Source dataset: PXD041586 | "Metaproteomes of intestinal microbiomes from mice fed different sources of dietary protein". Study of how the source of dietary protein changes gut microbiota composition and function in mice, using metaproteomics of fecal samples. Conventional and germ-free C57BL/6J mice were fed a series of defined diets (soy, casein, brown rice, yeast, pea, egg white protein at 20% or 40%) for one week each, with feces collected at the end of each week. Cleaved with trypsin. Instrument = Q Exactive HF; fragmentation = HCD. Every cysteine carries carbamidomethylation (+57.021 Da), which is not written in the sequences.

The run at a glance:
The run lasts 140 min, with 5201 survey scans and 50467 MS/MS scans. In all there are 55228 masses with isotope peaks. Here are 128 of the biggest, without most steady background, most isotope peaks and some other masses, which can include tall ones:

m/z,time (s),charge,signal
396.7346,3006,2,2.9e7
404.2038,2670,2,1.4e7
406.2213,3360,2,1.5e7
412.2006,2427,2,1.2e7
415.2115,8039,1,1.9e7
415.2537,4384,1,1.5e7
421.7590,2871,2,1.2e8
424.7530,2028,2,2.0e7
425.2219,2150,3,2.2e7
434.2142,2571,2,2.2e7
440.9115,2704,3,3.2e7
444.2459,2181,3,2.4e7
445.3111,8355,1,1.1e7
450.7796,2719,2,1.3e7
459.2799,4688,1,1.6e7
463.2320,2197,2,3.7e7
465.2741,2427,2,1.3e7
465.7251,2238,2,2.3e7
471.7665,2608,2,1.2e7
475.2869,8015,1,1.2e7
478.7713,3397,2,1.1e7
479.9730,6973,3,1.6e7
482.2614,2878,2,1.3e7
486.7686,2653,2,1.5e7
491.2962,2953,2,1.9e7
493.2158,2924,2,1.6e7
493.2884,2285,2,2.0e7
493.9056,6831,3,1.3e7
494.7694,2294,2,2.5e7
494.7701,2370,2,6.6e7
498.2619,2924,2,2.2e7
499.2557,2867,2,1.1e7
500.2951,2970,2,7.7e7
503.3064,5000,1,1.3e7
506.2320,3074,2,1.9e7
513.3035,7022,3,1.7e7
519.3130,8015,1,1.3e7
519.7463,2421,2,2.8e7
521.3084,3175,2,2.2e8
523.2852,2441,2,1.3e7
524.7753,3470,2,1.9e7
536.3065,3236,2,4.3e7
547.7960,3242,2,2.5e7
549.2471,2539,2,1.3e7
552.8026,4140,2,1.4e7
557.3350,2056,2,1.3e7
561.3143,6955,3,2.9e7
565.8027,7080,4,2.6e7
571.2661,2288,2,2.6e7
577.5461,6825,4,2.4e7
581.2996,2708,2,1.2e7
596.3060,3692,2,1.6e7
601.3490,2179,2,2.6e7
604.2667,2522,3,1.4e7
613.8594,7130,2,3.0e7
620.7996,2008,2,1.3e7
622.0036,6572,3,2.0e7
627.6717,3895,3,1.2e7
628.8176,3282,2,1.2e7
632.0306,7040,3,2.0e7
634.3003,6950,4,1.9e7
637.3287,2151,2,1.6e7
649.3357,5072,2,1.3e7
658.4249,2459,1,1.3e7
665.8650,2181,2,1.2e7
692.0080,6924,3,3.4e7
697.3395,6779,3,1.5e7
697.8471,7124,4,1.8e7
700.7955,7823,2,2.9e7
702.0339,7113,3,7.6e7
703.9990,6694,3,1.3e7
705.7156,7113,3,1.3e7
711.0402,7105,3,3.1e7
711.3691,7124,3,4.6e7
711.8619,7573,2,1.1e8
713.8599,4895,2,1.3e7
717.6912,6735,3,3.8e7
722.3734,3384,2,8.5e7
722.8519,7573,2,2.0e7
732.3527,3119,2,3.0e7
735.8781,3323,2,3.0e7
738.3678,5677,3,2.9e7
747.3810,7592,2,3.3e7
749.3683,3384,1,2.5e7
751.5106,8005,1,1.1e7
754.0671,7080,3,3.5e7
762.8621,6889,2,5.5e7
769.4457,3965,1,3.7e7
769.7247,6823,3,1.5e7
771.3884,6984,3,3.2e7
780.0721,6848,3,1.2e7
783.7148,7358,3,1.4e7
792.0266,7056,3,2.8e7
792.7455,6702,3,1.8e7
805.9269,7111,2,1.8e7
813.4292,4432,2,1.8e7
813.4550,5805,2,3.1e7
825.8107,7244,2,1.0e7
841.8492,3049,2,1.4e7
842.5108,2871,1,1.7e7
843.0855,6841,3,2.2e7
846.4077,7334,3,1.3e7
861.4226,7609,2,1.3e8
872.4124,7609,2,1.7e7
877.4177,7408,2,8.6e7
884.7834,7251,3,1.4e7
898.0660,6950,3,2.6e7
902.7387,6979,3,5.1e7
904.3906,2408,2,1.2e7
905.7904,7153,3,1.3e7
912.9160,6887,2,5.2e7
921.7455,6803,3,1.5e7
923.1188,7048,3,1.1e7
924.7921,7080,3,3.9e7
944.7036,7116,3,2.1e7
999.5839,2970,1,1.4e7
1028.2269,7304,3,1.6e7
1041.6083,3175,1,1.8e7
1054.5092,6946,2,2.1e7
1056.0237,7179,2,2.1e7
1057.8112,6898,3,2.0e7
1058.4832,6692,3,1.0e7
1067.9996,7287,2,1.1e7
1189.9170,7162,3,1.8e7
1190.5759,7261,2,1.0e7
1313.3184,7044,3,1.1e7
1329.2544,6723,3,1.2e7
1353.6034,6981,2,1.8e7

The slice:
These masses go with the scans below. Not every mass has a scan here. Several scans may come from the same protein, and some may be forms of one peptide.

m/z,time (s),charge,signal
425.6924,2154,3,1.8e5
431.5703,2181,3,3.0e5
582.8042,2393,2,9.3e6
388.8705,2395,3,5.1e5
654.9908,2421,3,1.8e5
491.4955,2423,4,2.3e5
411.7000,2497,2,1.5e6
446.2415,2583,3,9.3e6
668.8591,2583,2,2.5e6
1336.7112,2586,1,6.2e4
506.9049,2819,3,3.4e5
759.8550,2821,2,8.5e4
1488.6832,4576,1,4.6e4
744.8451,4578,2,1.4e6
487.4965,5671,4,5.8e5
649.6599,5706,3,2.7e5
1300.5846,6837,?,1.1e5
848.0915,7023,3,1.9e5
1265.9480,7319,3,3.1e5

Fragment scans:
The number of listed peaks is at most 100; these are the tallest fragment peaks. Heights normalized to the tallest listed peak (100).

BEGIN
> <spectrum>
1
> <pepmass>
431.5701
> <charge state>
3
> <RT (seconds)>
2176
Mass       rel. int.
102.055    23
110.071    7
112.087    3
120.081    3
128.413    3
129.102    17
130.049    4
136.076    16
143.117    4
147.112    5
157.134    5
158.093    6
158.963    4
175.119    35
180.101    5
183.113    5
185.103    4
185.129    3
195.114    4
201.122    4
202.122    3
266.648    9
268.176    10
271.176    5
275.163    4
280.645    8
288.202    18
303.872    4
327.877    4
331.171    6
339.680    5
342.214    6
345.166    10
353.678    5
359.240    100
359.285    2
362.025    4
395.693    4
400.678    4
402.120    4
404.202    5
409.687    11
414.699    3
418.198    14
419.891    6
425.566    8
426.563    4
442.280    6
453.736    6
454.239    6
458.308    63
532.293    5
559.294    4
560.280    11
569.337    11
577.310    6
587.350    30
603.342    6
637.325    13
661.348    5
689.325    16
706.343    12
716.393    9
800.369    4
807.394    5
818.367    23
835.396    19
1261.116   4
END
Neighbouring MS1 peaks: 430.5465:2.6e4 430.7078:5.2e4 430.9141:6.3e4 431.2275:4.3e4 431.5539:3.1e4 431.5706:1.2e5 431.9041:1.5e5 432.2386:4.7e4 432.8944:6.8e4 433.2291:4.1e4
Peak labels: 175.119 [y1], 288.202 [y2], 359.240 [y3], 458.308 [y4], 587.350 [y5], 716.393 [y6], 577.310 [b4], 353.678 [b5²⁺], 835.396 [b6], 418.198 [b6²⁺], 158.093 [y1-NH3], 271.176 [y2-NH3], 342.214 [y3-NH3], 569.337 [y5-H2O], 268.176 [b2-NH3], 559.294 [b4-H2O], 560.280 [b4-NH3], 280.645 [b4-NH3²⁺], 689.325 [b5-NH3], 345.166 [b5-NH3²⁺], 818.367 [b6-NH3], 409.687 [b6-NH3²⁺], 807.394 [a6], 425.566 [p-H2O³⁺], 157.134 [int AL-CO], 185.129 [int AL], 102.055 [immonium E], 112.087 [immonium R-NH3], 136.076 [immonium Y]
First choice: KRYEEEVALR (confidence 99%)
Source protein: Keratin, type II cuticular 87 (Krt87, Q6IMF0, Mus musculus) (or a close relative)

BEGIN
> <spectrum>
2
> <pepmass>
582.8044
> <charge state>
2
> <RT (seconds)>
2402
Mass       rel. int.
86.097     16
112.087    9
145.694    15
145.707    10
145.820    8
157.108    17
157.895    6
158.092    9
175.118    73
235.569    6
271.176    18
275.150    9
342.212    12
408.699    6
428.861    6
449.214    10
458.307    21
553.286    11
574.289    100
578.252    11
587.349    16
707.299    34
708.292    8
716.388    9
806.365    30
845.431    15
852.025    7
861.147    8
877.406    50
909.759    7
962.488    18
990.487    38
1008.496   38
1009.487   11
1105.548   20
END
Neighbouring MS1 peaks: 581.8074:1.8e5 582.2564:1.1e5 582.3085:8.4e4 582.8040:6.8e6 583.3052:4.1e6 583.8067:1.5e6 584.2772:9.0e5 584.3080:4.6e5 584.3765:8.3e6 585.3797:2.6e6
Relative to scan 1, this peptide measures about 128.09 Da lighter. The peaks in common include scan 1's y1, y4, y5 and y6. Shifted by that mass: scan 1's b4 to 449.214 (b3 here), b6 to 707.299 (b5 here).
Peak labels: 175.118 [y1], 458.307 [y4], 587.349 [y5], 716.388 [y6], 845.431 [y7], 1008.496 [y8], 449.214 [b3], 578.252 [b4], 707.299 [b5], 806.365 [b6], 877.406 [b7], 990.487 [b8], 157.108 [y1-H2O], 158.092 [y1-NH3], 271.176 [y2-NH3], 342.212 [y3-NH3], 962.488 [a8], 574.289 [p-NH3²⁺], 86.097 [immonium L/I], 112.087 [immonium R-NH3]
First choice: RYEEEVALR (confidence 99%)
Source protein: Keratin, type II cuticular 87 (Krt87, Q6IMF0, Mus musculus) (or a close relative)

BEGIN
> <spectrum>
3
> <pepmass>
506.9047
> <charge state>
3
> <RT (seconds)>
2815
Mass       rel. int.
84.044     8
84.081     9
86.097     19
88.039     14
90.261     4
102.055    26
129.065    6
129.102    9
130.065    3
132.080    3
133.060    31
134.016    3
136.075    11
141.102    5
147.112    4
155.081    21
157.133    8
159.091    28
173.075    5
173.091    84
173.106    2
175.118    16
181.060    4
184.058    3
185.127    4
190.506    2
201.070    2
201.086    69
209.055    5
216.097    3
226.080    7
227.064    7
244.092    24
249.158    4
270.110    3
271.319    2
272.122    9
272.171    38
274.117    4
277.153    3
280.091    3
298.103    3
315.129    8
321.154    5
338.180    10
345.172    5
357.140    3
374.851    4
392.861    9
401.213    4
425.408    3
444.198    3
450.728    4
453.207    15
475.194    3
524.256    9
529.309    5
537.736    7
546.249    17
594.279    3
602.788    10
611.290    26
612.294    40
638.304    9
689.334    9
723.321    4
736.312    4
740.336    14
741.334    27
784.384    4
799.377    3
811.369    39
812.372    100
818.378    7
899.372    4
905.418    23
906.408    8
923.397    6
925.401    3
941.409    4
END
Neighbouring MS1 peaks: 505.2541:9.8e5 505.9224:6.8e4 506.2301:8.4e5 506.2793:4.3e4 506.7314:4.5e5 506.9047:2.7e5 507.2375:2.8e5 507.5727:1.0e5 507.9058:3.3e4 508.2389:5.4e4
Peak labels: 175.118 [y1], 272.171 [y2], 401.213 [y3], 529.309 [y4], 689.334 [y5], 345.172 [y5²⁺], 818.378 [y6], 905.418 [y7], 453.207 [y7²⁺], 546.249 [y8²⁺], 602.788 [y9²⁺], 638.304 [y10²⁺], 244.092 [b2], 315.129 [b3], 537.736 [y8-NH3²⁺], 594.279 [y9-NH3²⁺], 226.080 [b2-H2O], 227.064 [b2-NH3], 298.103 [b3-NH3], 88.039 [a1], 216.097 [a2], 84.044 [immonium E-H2O], 84.081 [immonium K-NH3], 86.097 [immonium L/I], 102.055 [immonium E], 159.091 [immonium W]
First choice: DQALWSECKEPR (confidence 99%)
Source protein: Transmembrane 4 superfamily member 4 (Tm4sf4, Q3TMT3, Mus musculus)

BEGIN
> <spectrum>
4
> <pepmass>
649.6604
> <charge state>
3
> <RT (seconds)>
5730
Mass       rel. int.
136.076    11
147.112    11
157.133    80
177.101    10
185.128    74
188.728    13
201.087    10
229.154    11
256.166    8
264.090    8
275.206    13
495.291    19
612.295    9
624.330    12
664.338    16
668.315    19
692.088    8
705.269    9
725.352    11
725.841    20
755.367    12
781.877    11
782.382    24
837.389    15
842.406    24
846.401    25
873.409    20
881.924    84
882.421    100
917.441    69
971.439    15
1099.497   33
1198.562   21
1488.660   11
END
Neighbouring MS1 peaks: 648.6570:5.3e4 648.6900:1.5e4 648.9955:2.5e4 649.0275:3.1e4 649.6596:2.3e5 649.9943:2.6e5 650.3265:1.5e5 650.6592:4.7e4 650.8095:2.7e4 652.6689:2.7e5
Peak labels: 147.112 [y1], 275.206 [y2], 495.291 [y4], 624.330 [y5], 755.367 [y6], 842.406 [y7], 971.439 [y8], 1099.497 [y9], 1198.562 [y10], 668.315 [y11²⁺], 725.352 [y12²⁺], 781.877 [y13²⁺], 846.401 [y14²⁺], 881.924 [y15²⁺], 917.441 [y16²⁺], 185.128 [b2], 256.166 [b3], 837.389 [y14-H2O²⁺], 873.409 [y15-NH3²⁺], 157.133 [a2], 201.087 [int AE], 136.076 [immonium Y], 882.421 [y15²⁺ iso1]
First choice: LAAELNHVQESMEGYKK (confidence 95%)
Source protein: Keratin, type II cuticular 87 (Krt87, Q6IMF0, Mus musculus) (or a close relative)

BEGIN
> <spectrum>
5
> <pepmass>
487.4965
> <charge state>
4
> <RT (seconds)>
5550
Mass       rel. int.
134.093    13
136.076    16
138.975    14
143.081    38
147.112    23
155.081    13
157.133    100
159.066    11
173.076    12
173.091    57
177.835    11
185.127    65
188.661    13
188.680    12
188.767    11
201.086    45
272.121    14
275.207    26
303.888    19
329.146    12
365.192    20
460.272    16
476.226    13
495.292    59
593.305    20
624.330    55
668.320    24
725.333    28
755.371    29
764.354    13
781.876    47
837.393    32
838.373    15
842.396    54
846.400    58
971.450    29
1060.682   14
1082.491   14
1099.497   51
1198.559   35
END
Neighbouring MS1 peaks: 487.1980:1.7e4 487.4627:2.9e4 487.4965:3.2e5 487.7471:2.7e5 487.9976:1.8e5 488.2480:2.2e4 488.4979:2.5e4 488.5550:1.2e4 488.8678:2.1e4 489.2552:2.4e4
The same neutral mass as scan 4, at another charge, but 3 min earlier. The peaks in common include scan 4's y6, y7, y8, y9, y10, y11²⁺, y13²⁺ and y14²⁺.
Peak labels: 147.112 [y1], 275.207 [y2], 495.292 [y4], 624.330 [y5], 755.371 [y6], 842.396 [y7], 971.450 [y8], 1099.497 [y9], 1198.559 [y10], 668.320 [y11²⁺], 725.333 [y12²⁺], 781.876 [y13²⁺], 846.400 [y14²⁺], 185.127 [b2], 1082.491 [y9-NH3], 837.393 [y14-H2O²⁺], 157.133 [a2], 143.081 [int AA], 173.091 [int AE-CO], 201.086 [int AE], 272.121 [int AAE], 365.192 [int LNH], 136.076 [immonium Y]
First choice: LAAELNHVQESMEGYKK (confidence 98%)
Source protein: Keratin, type II cuticular 87 (Krt87, Q6IMF0, Mus musculus) (or a close relative)

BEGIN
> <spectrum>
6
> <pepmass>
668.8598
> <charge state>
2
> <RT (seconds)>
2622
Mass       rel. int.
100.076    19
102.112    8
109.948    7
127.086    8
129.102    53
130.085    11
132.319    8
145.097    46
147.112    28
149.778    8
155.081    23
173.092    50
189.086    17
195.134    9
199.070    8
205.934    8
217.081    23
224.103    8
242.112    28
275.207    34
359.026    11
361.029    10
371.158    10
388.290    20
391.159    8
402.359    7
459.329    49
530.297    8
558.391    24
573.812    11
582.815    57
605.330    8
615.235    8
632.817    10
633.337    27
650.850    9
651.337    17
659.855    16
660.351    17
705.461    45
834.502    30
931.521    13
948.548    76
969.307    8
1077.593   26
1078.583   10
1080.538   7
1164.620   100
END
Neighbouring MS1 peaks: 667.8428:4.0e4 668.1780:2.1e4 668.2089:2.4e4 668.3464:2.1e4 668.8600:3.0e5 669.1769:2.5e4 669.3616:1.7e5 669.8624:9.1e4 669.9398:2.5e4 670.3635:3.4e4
Peak labels: 147.112 [y1], 275.207 [y2], 388.290 [y3], 459.329 [y4], 558.391 [y5], 705.461 [y6], 834.502 [y7], 948.548 [y8], 1077.593 [y9], 1164.620 [y10], 582.815 [y10²⁺], 633.337 [y11²⁺], 173.092 [b2], 129.102 [y1-H2O], 130.085 [y1-NH3], 931.521 [y8-NH3], 530.297 [y9-H2O²⁺], 573.812 [y10-H2O²⁺], 155.081 [b2-H2O], 242.112 [b3-H2O], 371.158 [b4-H2O], 145.097 [a2], 659.855 [p-H2O²⁺], 660.351 [p-NH3²⁺], 189.086 [int TS], 199.070 [int SE-H2O], 217.081 [int SE], 391.159 [int NEF]
First choice: ATSENEFVALKK (confidence 99%)
Source protein: Keratin, type II cuticular 87 (Krt87, Q6IMF0, Mus musculus) (or a close relative)

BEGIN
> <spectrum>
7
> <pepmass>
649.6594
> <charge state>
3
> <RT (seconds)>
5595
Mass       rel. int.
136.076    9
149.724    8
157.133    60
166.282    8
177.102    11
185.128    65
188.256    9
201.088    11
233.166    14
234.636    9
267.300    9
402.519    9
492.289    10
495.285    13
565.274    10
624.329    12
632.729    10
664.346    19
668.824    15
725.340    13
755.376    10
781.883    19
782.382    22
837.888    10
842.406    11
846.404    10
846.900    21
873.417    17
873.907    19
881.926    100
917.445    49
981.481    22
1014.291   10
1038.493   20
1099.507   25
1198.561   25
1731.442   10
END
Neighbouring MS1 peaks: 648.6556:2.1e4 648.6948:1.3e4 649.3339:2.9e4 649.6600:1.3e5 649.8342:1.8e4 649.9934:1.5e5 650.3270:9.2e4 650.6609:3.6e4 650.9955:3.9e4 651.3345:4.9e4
The same neutral mass as scan 5, at another charge. Recurring here: scan 5's y5, y6, y7, y9, y10, y12²⁺, y13²⁺ and y14²⁺.
Peak labels: 495.285 [y4], 624.329 [y5], 755.376 [y6], 842.406 [y7], 1099.507 [y9], 1198.561 [y10], 725.340 [y12²⁺], 781.883 [y13²⁺], 846.404 [y14²⁺], 881.926 [y15²⁺], 917.445 [y16²⁺], 185.128 [b2], 837.888 [y14-NH3²⁺], 873.417 [y15-NH3²⁺], 157.133 [a2], 201.088 [int AE], 136.076 [immonium Y], 782.382 [y13²⁺ iso1]
First choice: LAAELNHVQESMEGYKK (confidence 95%)
Source protein: Keratin, type II cuticular 87 (Krt87, Q6IMF0, Mus musculus) (or a close relative)

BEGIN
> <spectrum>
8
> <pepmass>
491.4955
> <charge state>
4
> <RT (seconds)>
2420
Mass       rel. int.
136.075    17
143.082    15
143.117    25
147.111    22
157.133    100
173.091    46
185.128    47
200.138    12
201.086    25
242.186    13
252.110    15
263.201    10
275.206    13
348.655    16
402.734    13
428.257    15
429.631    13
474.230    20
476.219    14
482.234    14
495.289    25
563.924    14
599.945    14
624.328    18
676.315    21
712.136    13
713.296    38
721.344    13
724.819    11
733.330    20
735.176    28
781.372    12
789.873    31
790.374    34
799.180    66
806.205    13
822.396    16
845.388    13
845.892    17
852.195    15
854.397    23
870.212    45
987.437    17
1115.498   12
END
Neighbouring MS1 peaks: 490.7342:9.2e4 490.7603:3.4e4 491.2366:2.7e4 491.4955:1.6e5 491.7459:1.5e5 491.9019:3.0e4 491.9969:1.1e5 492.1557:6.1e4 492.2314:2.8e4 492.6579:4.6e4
Compared with scan 4, this peptide measures about 15.99 Da heavier. Recurring here: scan 4's b2, y1, y2, y4 and y5. Shifted by that mass, divided by the ion's charge: that scan's y8 to 987.437, y9 to 1115.498, y11²⁺ to 676.315, y13²⁺ to 789.873, y14²⁺ to 854.397.
Peak labels: 147.111 [y1], 275.206 [y2], 495.289 [y4], 624.328 [y5], 987.437 [y8], 1115.498 [y9], 676.315 [y11²⁺], 733.330 [y12²⁺], 789.873 [y13²⁺], 854.397 [y14²⁺], 185.128 [b2], 724.819 [y12-NH3²⁺], 781.372 [y13-NH3²⁺], 822.396 [y14-CH4SO²⁺], 845.388 [y14-H2O²⁺], 845.892 [y14-NH3²⁺], 157.133 [a2], 143.082 [int AA], 173.091 [int AE-CO], 201.086 [int AE], 136.075 [immonium Y], 790.374 [y13²⁺ iso1]
First choice: LAAELNHVQESM[Oxidation]EGYKK (confidence 99%)
Source protein: Keratin, type II cuticular 87 (Krt87, Q6IMF0, Mus musculus) (or a close relative)

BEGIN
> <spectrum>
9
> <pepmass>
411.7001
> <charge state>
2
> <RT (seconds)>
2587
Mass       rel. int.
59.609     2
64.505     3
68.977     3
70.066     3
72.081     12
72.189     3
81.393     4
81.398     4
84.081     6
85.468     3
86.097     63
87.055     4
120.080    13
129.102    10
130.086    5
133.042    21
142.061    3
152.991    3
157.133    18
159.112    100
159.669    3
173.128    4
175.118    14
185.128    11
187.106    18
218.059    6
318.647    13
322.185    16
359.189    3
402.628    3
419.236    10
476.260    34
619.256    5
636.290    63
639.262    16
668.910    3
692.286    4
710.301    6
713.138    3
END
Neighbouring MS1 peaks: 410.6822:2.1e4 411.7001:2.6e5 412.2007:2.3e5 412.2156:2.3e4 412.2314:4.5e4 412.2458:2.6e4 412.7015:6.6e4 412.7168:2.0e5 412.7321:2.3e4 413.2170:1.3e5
Peak labels: 175.118 [y1], 322.185 [y2], 419.236 [y3], 476.260 [y4], 636.290 [y5], 318.647 [y5²⁺], 187.106 [b2], 619.256 [y5-NH3], 159.112 [a2], 218.059 [int CG], 70.066 [immonium P], 72.081 [immonium V], 120.080 [immonium F], 133.042 [immonium C(cam)]
First choice: SVCGPFR (confidence 85%)
Source protein: Keratin, type II cuticular 87 (Krt87, Q6IMF0, Mus musculus) (or a close relative)

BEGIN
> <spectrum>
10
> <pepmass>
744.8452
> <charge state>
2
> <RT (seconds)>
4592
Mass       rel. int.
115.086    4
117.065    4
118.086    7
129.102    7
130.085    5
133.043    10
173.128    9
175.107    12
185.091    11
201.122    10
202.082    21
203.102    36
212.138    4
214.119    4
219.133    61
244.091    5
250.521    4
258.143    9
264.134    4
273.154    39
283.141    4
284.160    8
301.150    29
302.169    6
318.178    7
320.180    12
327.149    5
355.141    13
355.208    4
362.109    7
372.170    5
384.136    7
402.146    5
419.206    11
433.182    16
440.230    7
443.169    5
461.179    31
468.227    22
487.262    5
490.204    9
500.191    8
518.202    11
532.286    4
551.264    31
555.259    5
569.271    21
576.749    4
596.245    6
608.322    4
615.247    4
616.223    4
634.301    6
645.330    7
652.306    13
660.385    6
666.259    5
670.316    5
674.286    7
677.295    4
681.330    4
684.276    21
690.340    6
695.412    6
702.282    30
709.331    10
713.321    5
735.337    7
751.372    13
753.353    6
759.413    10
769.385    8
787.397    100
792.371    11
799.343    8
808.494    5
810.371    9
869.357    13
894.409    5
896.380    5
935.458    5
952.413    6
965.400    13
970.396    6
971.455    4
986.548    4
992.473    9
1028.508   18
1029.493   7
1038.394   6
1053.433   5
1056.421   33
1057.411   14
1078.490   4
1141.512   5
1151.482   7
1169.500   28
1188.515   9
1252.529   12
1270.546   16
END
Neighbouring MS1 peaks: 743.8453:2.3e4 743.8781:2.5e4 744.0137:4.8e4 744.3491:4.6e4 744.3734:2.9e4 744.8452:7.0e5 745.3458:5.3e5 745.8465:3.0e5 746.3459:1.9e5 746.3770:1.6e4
Peak labels: 118.086 [y1], 219.133 [y2], 320.180 [y3], 690.340 [y6], 787.397 [y7], 1028.508 [y10], 1188.515 [y11], 202.082 [b3], 301.150 [b4], 461.179 [b5], 518.202 [b6], 615.247 [b7], 702.282 [b8], 799.343 [b9], 896.380 [b10], 1056.421 [b11], 1169.500 [b12], 1270.546 [b13], 201.122 [y2-H2O], 302.169 [y3-H2O], 769.385 [y7-H2O], 283.141 [b4-H2O], 443.169 [b5-H2O], 500.191 [b6-H2O], 684.276 [b8-H2O], 1038.394 [b11-H2O], 1151.482 [b12-H2O], 1252.529 [b13-H2O], 117.065 [a2], 273.154 [a4], 433.182 [a5], 490.204 [a6], 674.286 [a8], 1141.512 [a12], 175.107 [int TT-CO], 185.091 [int PS], 203.102 [int TT], 214.119 [int GGV], 355.141 [int PPC], 468.227 [int PPCI], 569.271 [int PPCIT], 652.306 [int PSPPCI], 670.316 [int PPCITT], 133.043 [immonium C(cam)]
First choice: SGGVCGPSPPCITTV (confidence 99%)
Source protein: Keratin, type II cuticular 87 (Krt87, Q6IMF0, Mus musculus) (or a close relative)

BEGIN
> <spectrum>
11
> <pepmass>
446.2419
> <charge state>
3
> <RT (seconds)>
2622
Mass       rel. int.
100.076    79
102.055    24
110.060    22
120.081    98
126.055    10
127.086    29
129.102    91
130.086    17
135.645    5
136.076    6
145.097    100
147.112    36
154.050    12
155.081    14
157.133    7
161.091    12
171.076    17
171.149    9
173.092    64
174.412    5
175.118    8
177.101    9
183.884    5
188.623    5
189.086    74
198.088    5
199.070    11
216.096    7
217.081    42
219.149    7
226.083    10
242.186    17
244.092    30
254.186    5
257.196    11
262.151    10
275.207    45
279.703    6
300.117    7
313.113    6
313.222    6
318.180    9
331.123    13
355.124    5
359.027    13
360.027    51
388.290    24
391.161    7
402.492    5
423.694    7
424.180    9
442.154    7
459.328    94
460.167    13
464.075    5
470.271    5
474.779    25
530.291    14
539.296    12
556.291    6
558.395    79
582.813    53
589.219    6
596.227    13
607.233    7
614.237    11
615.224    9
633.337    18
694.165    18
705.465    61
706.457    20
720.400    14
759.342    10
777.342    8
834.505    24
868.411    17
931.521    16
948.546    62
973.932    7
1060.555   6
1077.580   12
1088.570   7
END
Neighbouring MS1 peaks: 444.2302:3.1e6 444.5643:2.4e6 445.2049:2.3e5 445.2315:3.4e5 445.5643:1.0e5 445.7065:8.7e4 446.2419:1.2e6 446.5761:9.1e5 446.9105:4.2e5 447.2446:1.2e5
Same neutral mass as scan 6, at another charge and at about the same time. Shared peaks include that scan's y4, y5, y6, y7, y8, y9, y10²⁺ and y11²⁺.
Peak labels: 147.112 [y1], 275.207 [y2], 388.290 [y3], 459.328 [y4], 558.395 [y5], 279.703 [y5²⁺], 705.465 [y6], 834.505 [y7], 948.546 [y8], 474.779 [y8²⁺], 1077.580 [y9], 539.296 [y9²⁺], 582.813 [y10²⁺], 633.337 [y11²⁺], 173.092 [b2], 129.102 [y1-H2O], 130.086 [y1-NH3], 257.196 [y2-H2O], 931.521 [y8-NH3], 1060.555 [y9-NH3], 530.291 [y9-H2O²⁺], 155.081 [b2-H2O], 614.237 [b6-H2O], 615.224 [b6-NH3], 145.097 [a2], 161.091 [int TS-CO], 171.076 [int TS-H2O], 189.086 [int TS], 199.070 [int SE-H2O], 216.096 [int EN-CO], 217.081 [int SE], 226.083 [int EN-H2O], 242.186 [int LK], 244.092 [int EN], 313.113 [int SEN-H2O], 313.222 [int ALK], 318.180 [int FVA], 331.123 [int SEN], 391.161 [int NEF], 460.167 [int SENE], 102.055 [immonium E], 120.081 [immonium F]
First choice: ATSENEFVALKK (confidence 99%)
Source protein: Keratin, type II cuticular 87 (Krt87, Q6IMF0, Mus musculus) (or a close relative)

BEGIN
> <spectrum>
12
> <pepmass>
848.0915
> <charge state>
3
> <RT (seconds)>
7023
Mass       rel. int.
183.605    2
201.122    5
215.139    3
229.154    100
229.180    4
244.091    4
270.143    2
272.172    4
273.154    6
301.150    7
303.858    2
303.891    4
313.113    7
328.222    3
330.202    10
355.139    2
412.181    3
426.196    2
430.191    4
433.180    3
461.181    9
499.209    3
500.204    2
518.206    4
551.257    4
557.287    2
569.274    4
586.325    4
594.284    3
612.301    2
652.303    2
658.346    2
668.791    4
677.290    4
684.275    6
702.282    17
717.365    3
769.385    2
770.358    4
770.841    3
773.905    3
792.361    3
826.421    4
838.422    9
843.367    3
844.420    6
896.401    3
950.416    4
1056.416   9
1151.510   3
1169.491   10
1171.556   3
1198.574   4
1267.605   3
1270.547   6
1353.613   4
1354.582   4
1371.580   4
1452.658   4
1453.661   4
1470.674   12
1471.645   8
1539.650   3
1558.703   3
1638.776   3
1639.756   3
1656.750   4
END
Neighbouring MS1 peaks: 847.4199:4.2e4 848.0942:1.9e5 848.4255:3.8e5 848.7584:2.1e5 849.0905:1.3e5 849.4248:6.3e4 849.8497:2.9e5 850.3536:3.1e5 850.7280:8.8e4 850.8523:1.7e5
Against scan 10, this peptide measures about 1053.58 Da heavier. Recurring here: scan 10's b4, b5, b6, b8, b11, b12 and b13.
Peak labels: 229.154 [y2], 330.202 [y3], 301.150 [b4], 461.181 [b5], 518.206 [b6], 702.282 [b8], 896.401 [b10], 1056.416 [b11], 1169.491 [b12], 1270.547 [b13], 1371.580 [b14], 1470.674 [b15], 1656.750 [b17], 684.275 [b8-H2O], 1151.510 [b12-H2O], 1353.613 [b14-H2O], 1452.658 [b15-H2O], 1638.776 [b17-H2O], 273.154 [a4], 201.122 [int TV], 215.139 [int IT], 244.091 [int NE], 328.222 [int LLT], 355.139 [int PPC], 430.191 [int SVNE], 569.274 [int PPCIT], 1453.661 [b15-H2O iso1]
First choice: SGGVCGPSPPCITTVSVNESLLTPL (confidence 99%)
Source protein: Keratin, type II cuticular 87 (Krt87, Q6IMF0, Mus musculus) (or a close relative)

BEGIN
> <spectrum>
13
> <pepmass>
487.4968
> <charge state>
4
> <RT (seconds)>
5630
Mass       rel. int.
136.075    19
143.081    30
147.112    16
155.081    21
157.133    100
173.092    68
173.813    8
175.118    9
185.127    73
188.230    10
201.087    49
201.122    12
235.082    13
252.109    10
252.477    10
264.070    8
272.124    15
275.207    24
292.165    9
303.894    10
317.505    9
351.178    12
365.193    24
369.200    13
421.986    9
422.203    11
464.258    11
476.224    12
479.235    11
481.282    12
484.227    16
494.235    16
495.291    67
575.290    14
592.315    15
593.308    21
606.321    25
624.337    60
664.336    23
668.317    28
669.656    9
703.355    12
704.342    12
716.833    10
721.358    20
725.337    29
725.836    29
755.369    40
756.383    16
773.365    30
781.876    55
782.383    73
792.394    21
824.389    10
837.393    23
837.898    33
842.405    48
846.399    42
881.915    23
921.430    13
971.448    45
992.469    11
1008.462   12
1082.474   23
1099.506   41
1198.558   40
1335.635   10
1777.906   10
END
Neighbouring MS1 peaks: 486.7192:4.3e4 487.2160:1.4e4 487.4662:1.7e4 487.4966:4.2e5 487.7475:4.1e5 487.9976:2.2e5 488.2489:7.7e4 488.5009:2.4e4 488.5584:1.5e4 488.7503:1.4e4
The same precursor as scan 5. Recurring here: scan 5's y7, y8, y9, y10, y11²⁺, y12²⁺, y13²⁺ and y14²⁺.
Peak labels: 147.112 [y1], 275.207 [y2], 495.291 [y4], 624.337 [y5], 755.369 [y6], 842.405 [y7], 971.448 [y8], 1099.506 [y9], 1198.558 [y10], 1335.635 [y11], 668.317 [y11²⁺], 725.337 [y12²⁺], 781.876 [y13²⁺], 846.399 [y14²⁺], 881.915 [y15²⁺], 185.127 [b2], 606.321 [y5-H2O], 824.389 [y7-H2O], 1082.474 [y9-NH3], 716.833 [y12-NH3²⁺], 773.365 [y13-NH3²⁺], 837.393 [y14-H2O²⁺], 837.898 [y14-NH3²⁺], 157.133 [a2], 143.081 [int AA], 173.092 [int AE-CO], 201.087 [int AE], 252.109 [int NH], 272.124 [int AAE], 292.165 [int YK], 351.178 [int NHV], 365.193 [int LNH], 464.258 [int LNHV], 479.235 [int NHVQ], 494.235 [int ELNH], 136.075 [immonium Y], 725.836 [y12²⁺ iso1], 782.383 [y13²⁺ iso1]
First choice: LAAELNHVQESMEGYKK (confidence 99%)
Source protein: Keratin, type II cuticular 87 (Krt87, Q6IMF0, Mus musculus) (or a close relative)

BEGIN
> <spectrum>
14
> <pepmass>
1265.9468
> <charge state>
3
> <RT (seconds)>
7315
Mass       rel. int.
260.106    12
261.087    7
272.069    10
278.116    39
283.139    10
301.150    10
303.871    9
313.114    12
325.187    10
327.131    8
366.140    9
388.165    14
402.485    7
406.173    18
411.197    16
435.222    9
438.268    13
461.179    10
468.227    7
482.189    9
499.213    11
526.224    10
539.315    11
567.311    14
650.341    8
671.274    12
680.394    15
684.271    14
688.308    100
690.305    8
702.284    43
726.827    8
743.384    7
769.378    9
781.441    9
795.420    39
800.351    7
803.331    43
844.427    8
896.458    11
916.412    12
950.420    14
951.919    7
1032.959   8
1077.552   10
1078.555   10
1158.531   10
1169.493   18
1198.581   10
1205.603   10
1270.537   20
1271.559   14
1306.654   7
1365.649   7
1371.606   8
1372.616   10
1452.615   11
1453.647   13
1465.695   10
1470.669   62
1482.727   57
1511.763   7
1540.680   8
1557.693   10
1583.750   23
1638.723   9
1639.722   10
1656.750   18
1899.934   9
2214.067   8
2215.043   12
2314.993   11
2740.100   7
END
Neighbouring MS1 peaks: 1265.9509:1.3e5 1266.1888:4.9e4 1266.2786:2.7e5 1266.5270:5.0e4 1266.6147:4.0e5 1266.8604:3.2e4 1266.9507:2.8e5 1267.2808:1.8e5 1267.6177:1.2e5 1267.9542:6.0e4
Against scan 12, the neutral mass is about 1253.57 Da heavier. Shared peaks include that scan's b4, b5, b8, b12, b13, b14, b15 and b17. Shifted by that mass: that scan's y2 to 1482.727 (y13 here), y3 to 1583.750 (y14 here).
Peak labels: 278.116 [y2], 406.173 [y3], 688.308 [y6], 803.331 [y7], 916.412 [y8], 1158.531 [y10], 1482.727 [y13], 1583.750 [y14], 301.150 [b4], 461.179 [b5], 702.284 [b8], 1169.493 [b12], 1270.537 [b13], 1371.606 [b14], 1470.669 [b15], 1557.693 [b16], 1656.750 [b17], 260.106 [y2-H2O], 388.165 [y3-H2O], 671.274 [y6-NH3], 1465.695 [y13-NH3], 283.139 [b4-H2O], 684.271 [b8-H2O], 1638.723 [b17-H2O], 325.187 [int PLN], 327.131 [int DPN], 411.197 [int PNAQ], 438.268 [int PLNL], 468.227 [int PPCI], 567.311 [int PLNLE], 680.394 [int PLNLEI], 1372.616 [b14 iso1], 1639.722 [b17-H2O iso1]
First choice: SGGVCGPSPPCITTVSVNESLLTPLNLEIDPNAQCV (confidence 90%)
Source protein: Keratin, type II cuticular 87 (Krt87, Q6IMF0, Mus musculus) (or a close relative)

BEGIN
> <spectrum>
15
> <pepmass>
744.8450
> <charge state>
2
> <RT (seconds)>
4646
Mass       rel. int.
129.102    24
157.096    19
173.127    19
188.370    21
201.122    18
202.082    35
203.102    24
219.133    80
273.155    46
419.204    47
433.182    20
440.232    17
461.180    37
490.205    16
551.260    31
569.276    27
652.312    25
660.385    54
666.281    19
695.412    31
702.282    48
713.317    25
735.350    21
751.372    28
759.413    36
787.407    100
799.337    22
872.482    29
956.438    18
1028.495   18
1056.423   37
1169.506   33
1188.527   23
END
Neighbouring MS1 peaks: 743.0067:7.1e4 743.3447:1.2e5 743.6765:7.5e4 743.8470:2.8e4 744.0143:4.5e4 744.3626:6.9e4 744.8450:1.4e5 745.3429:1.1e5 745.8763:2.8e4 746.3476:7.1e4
Same precursor as scan 10. Shared peaks include that scan's b8, b9, b11, b12, y2, y7, y10 and y11.
Peak labels: 219.133 [y2], 787.407 [y7], 1028.495 [y10], 1188.527 [y11], 202.082 [b3], 461.180 [b5], 702.282 [b8], 799.337 [b9], 1056.423 [b11], 1169.506 [b12], 201.122 [y2-H2O], 433.182 [a5], 129.102 [int GV-CO], 157.096 [int GV], 203.102 [int TT], 569.276 [int PPCIT], 652.312 [int PSPPCI]
First choice: SGGVCGPSPPCITTV (confidence 99%)
Source protein: Keratin, type II cuticular 87 (Krt87, Q6IMF0, Mus musculus) (or a close relative)

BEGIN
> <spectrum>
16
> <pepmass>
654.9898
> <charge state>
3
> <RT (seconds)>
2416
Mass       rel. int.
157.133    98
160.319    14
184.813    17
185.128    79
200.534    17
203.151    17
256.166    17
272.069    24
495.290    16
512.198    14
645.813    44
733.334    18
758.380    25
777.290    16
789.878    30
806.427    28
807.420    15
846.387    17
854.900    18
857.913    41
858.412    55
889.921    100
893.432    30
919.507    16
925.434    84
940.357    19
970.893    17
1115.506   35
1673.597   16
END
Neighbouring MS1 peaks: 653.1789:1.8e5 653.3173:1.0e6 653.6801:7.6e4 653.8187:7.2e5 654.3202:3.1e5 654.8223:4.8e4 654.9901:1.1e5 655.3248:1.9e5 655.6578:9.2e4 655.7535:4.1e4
The same neutral mass as scan 8, at another charge and at about the same time. Recurring here: scan 8's b2, y4, y9, y12²⁺ and y13²⁺.
Peak labels: 495.290 [y4], 858.412 [y7], 1115.506 [y9], 733.334 [y12²⁺], 789.878 [y13²⁺], 889.921 [y15²⁺], 925.434 [y16²⁺], 185.128 [b2], 256.166 [b3], 893.432 [y16-CH4SO²⁺], 157.133 [a2]
First choice: LAAELNHVQESM[Oxidation]EGYKK (confidence 99%)
Source protein: Keratin, type II cuticular 87 (Krt87, Q6IMF0, Mus musculus) (or a close relative)

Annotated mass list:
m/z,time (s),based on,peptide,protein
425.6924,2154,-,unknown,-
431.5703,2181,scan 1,KRYEEEVALR,Krt87 (or a close relative)
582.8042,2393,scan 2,RYEEEVALR,Krt87 (or a close relative)
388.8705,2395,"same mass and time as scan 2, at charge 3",RYEEEVALR,Krt87 (or a close relative)
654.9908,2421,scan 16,LAAELNHVQESM[Oxidation]EGYKK,Krt87 (or a close relative)
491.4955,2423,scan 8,LAAELNHVQESM[Oxidation]EGYKK,Krt87 (or a close relative)
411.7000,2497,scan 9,SVCGPFR,Krt87 (or a close relative)
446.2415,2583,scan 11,ATSENEFVALKK,Krt87 (or a close relative)
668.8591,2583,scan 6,ATSENEFVALKK,Krt87 (or a close relative)
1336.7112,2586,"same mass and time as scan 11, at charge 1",ATSENEFVALKK,Krt87 (or a close relative)
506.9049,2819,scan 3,DQALWSECKEPR,Tm4sf4
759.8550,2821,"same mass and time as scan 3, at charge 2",DQALWSECKEPR,Tm4sf4
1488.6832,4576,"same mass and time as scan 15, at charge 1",SGGVCGPSPPCITTV,Krt87 (or a close relative)
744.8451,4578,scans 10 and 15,SGGVCGPSPPCITTV,Krt87 (or a close relative)
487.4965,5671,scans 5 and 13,LAAELNHVQESMEGYKK,Krt87 (or a close relative)
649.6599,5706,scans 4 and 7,LAAELNHVQESMEGYKK,Krt87 (or a close relative)
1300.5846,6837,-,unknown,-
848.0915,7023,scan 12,SGGVCGPSPPCITTVSVNESLLTPL,Krt87 (or a close relative)
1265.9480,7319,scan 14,SGGVCGPSPPCITTVSVNESLLTPLNLEIDPNAQCV,Krt87 (or a close relative)

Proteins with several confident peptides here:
- Scans 1, 2, 4, 5, 6, 7, 8, 9, 10, 11, 12, 13, 14, 15 and 16: 8 peptides of Keratin, type II cuticular 87 (Krt87, Q6IMF0, Mus musculus). These scans cover residues 54-60, 72-107 and 181-218 of its 495 residues. 3 of the peptides could also come from a close relative.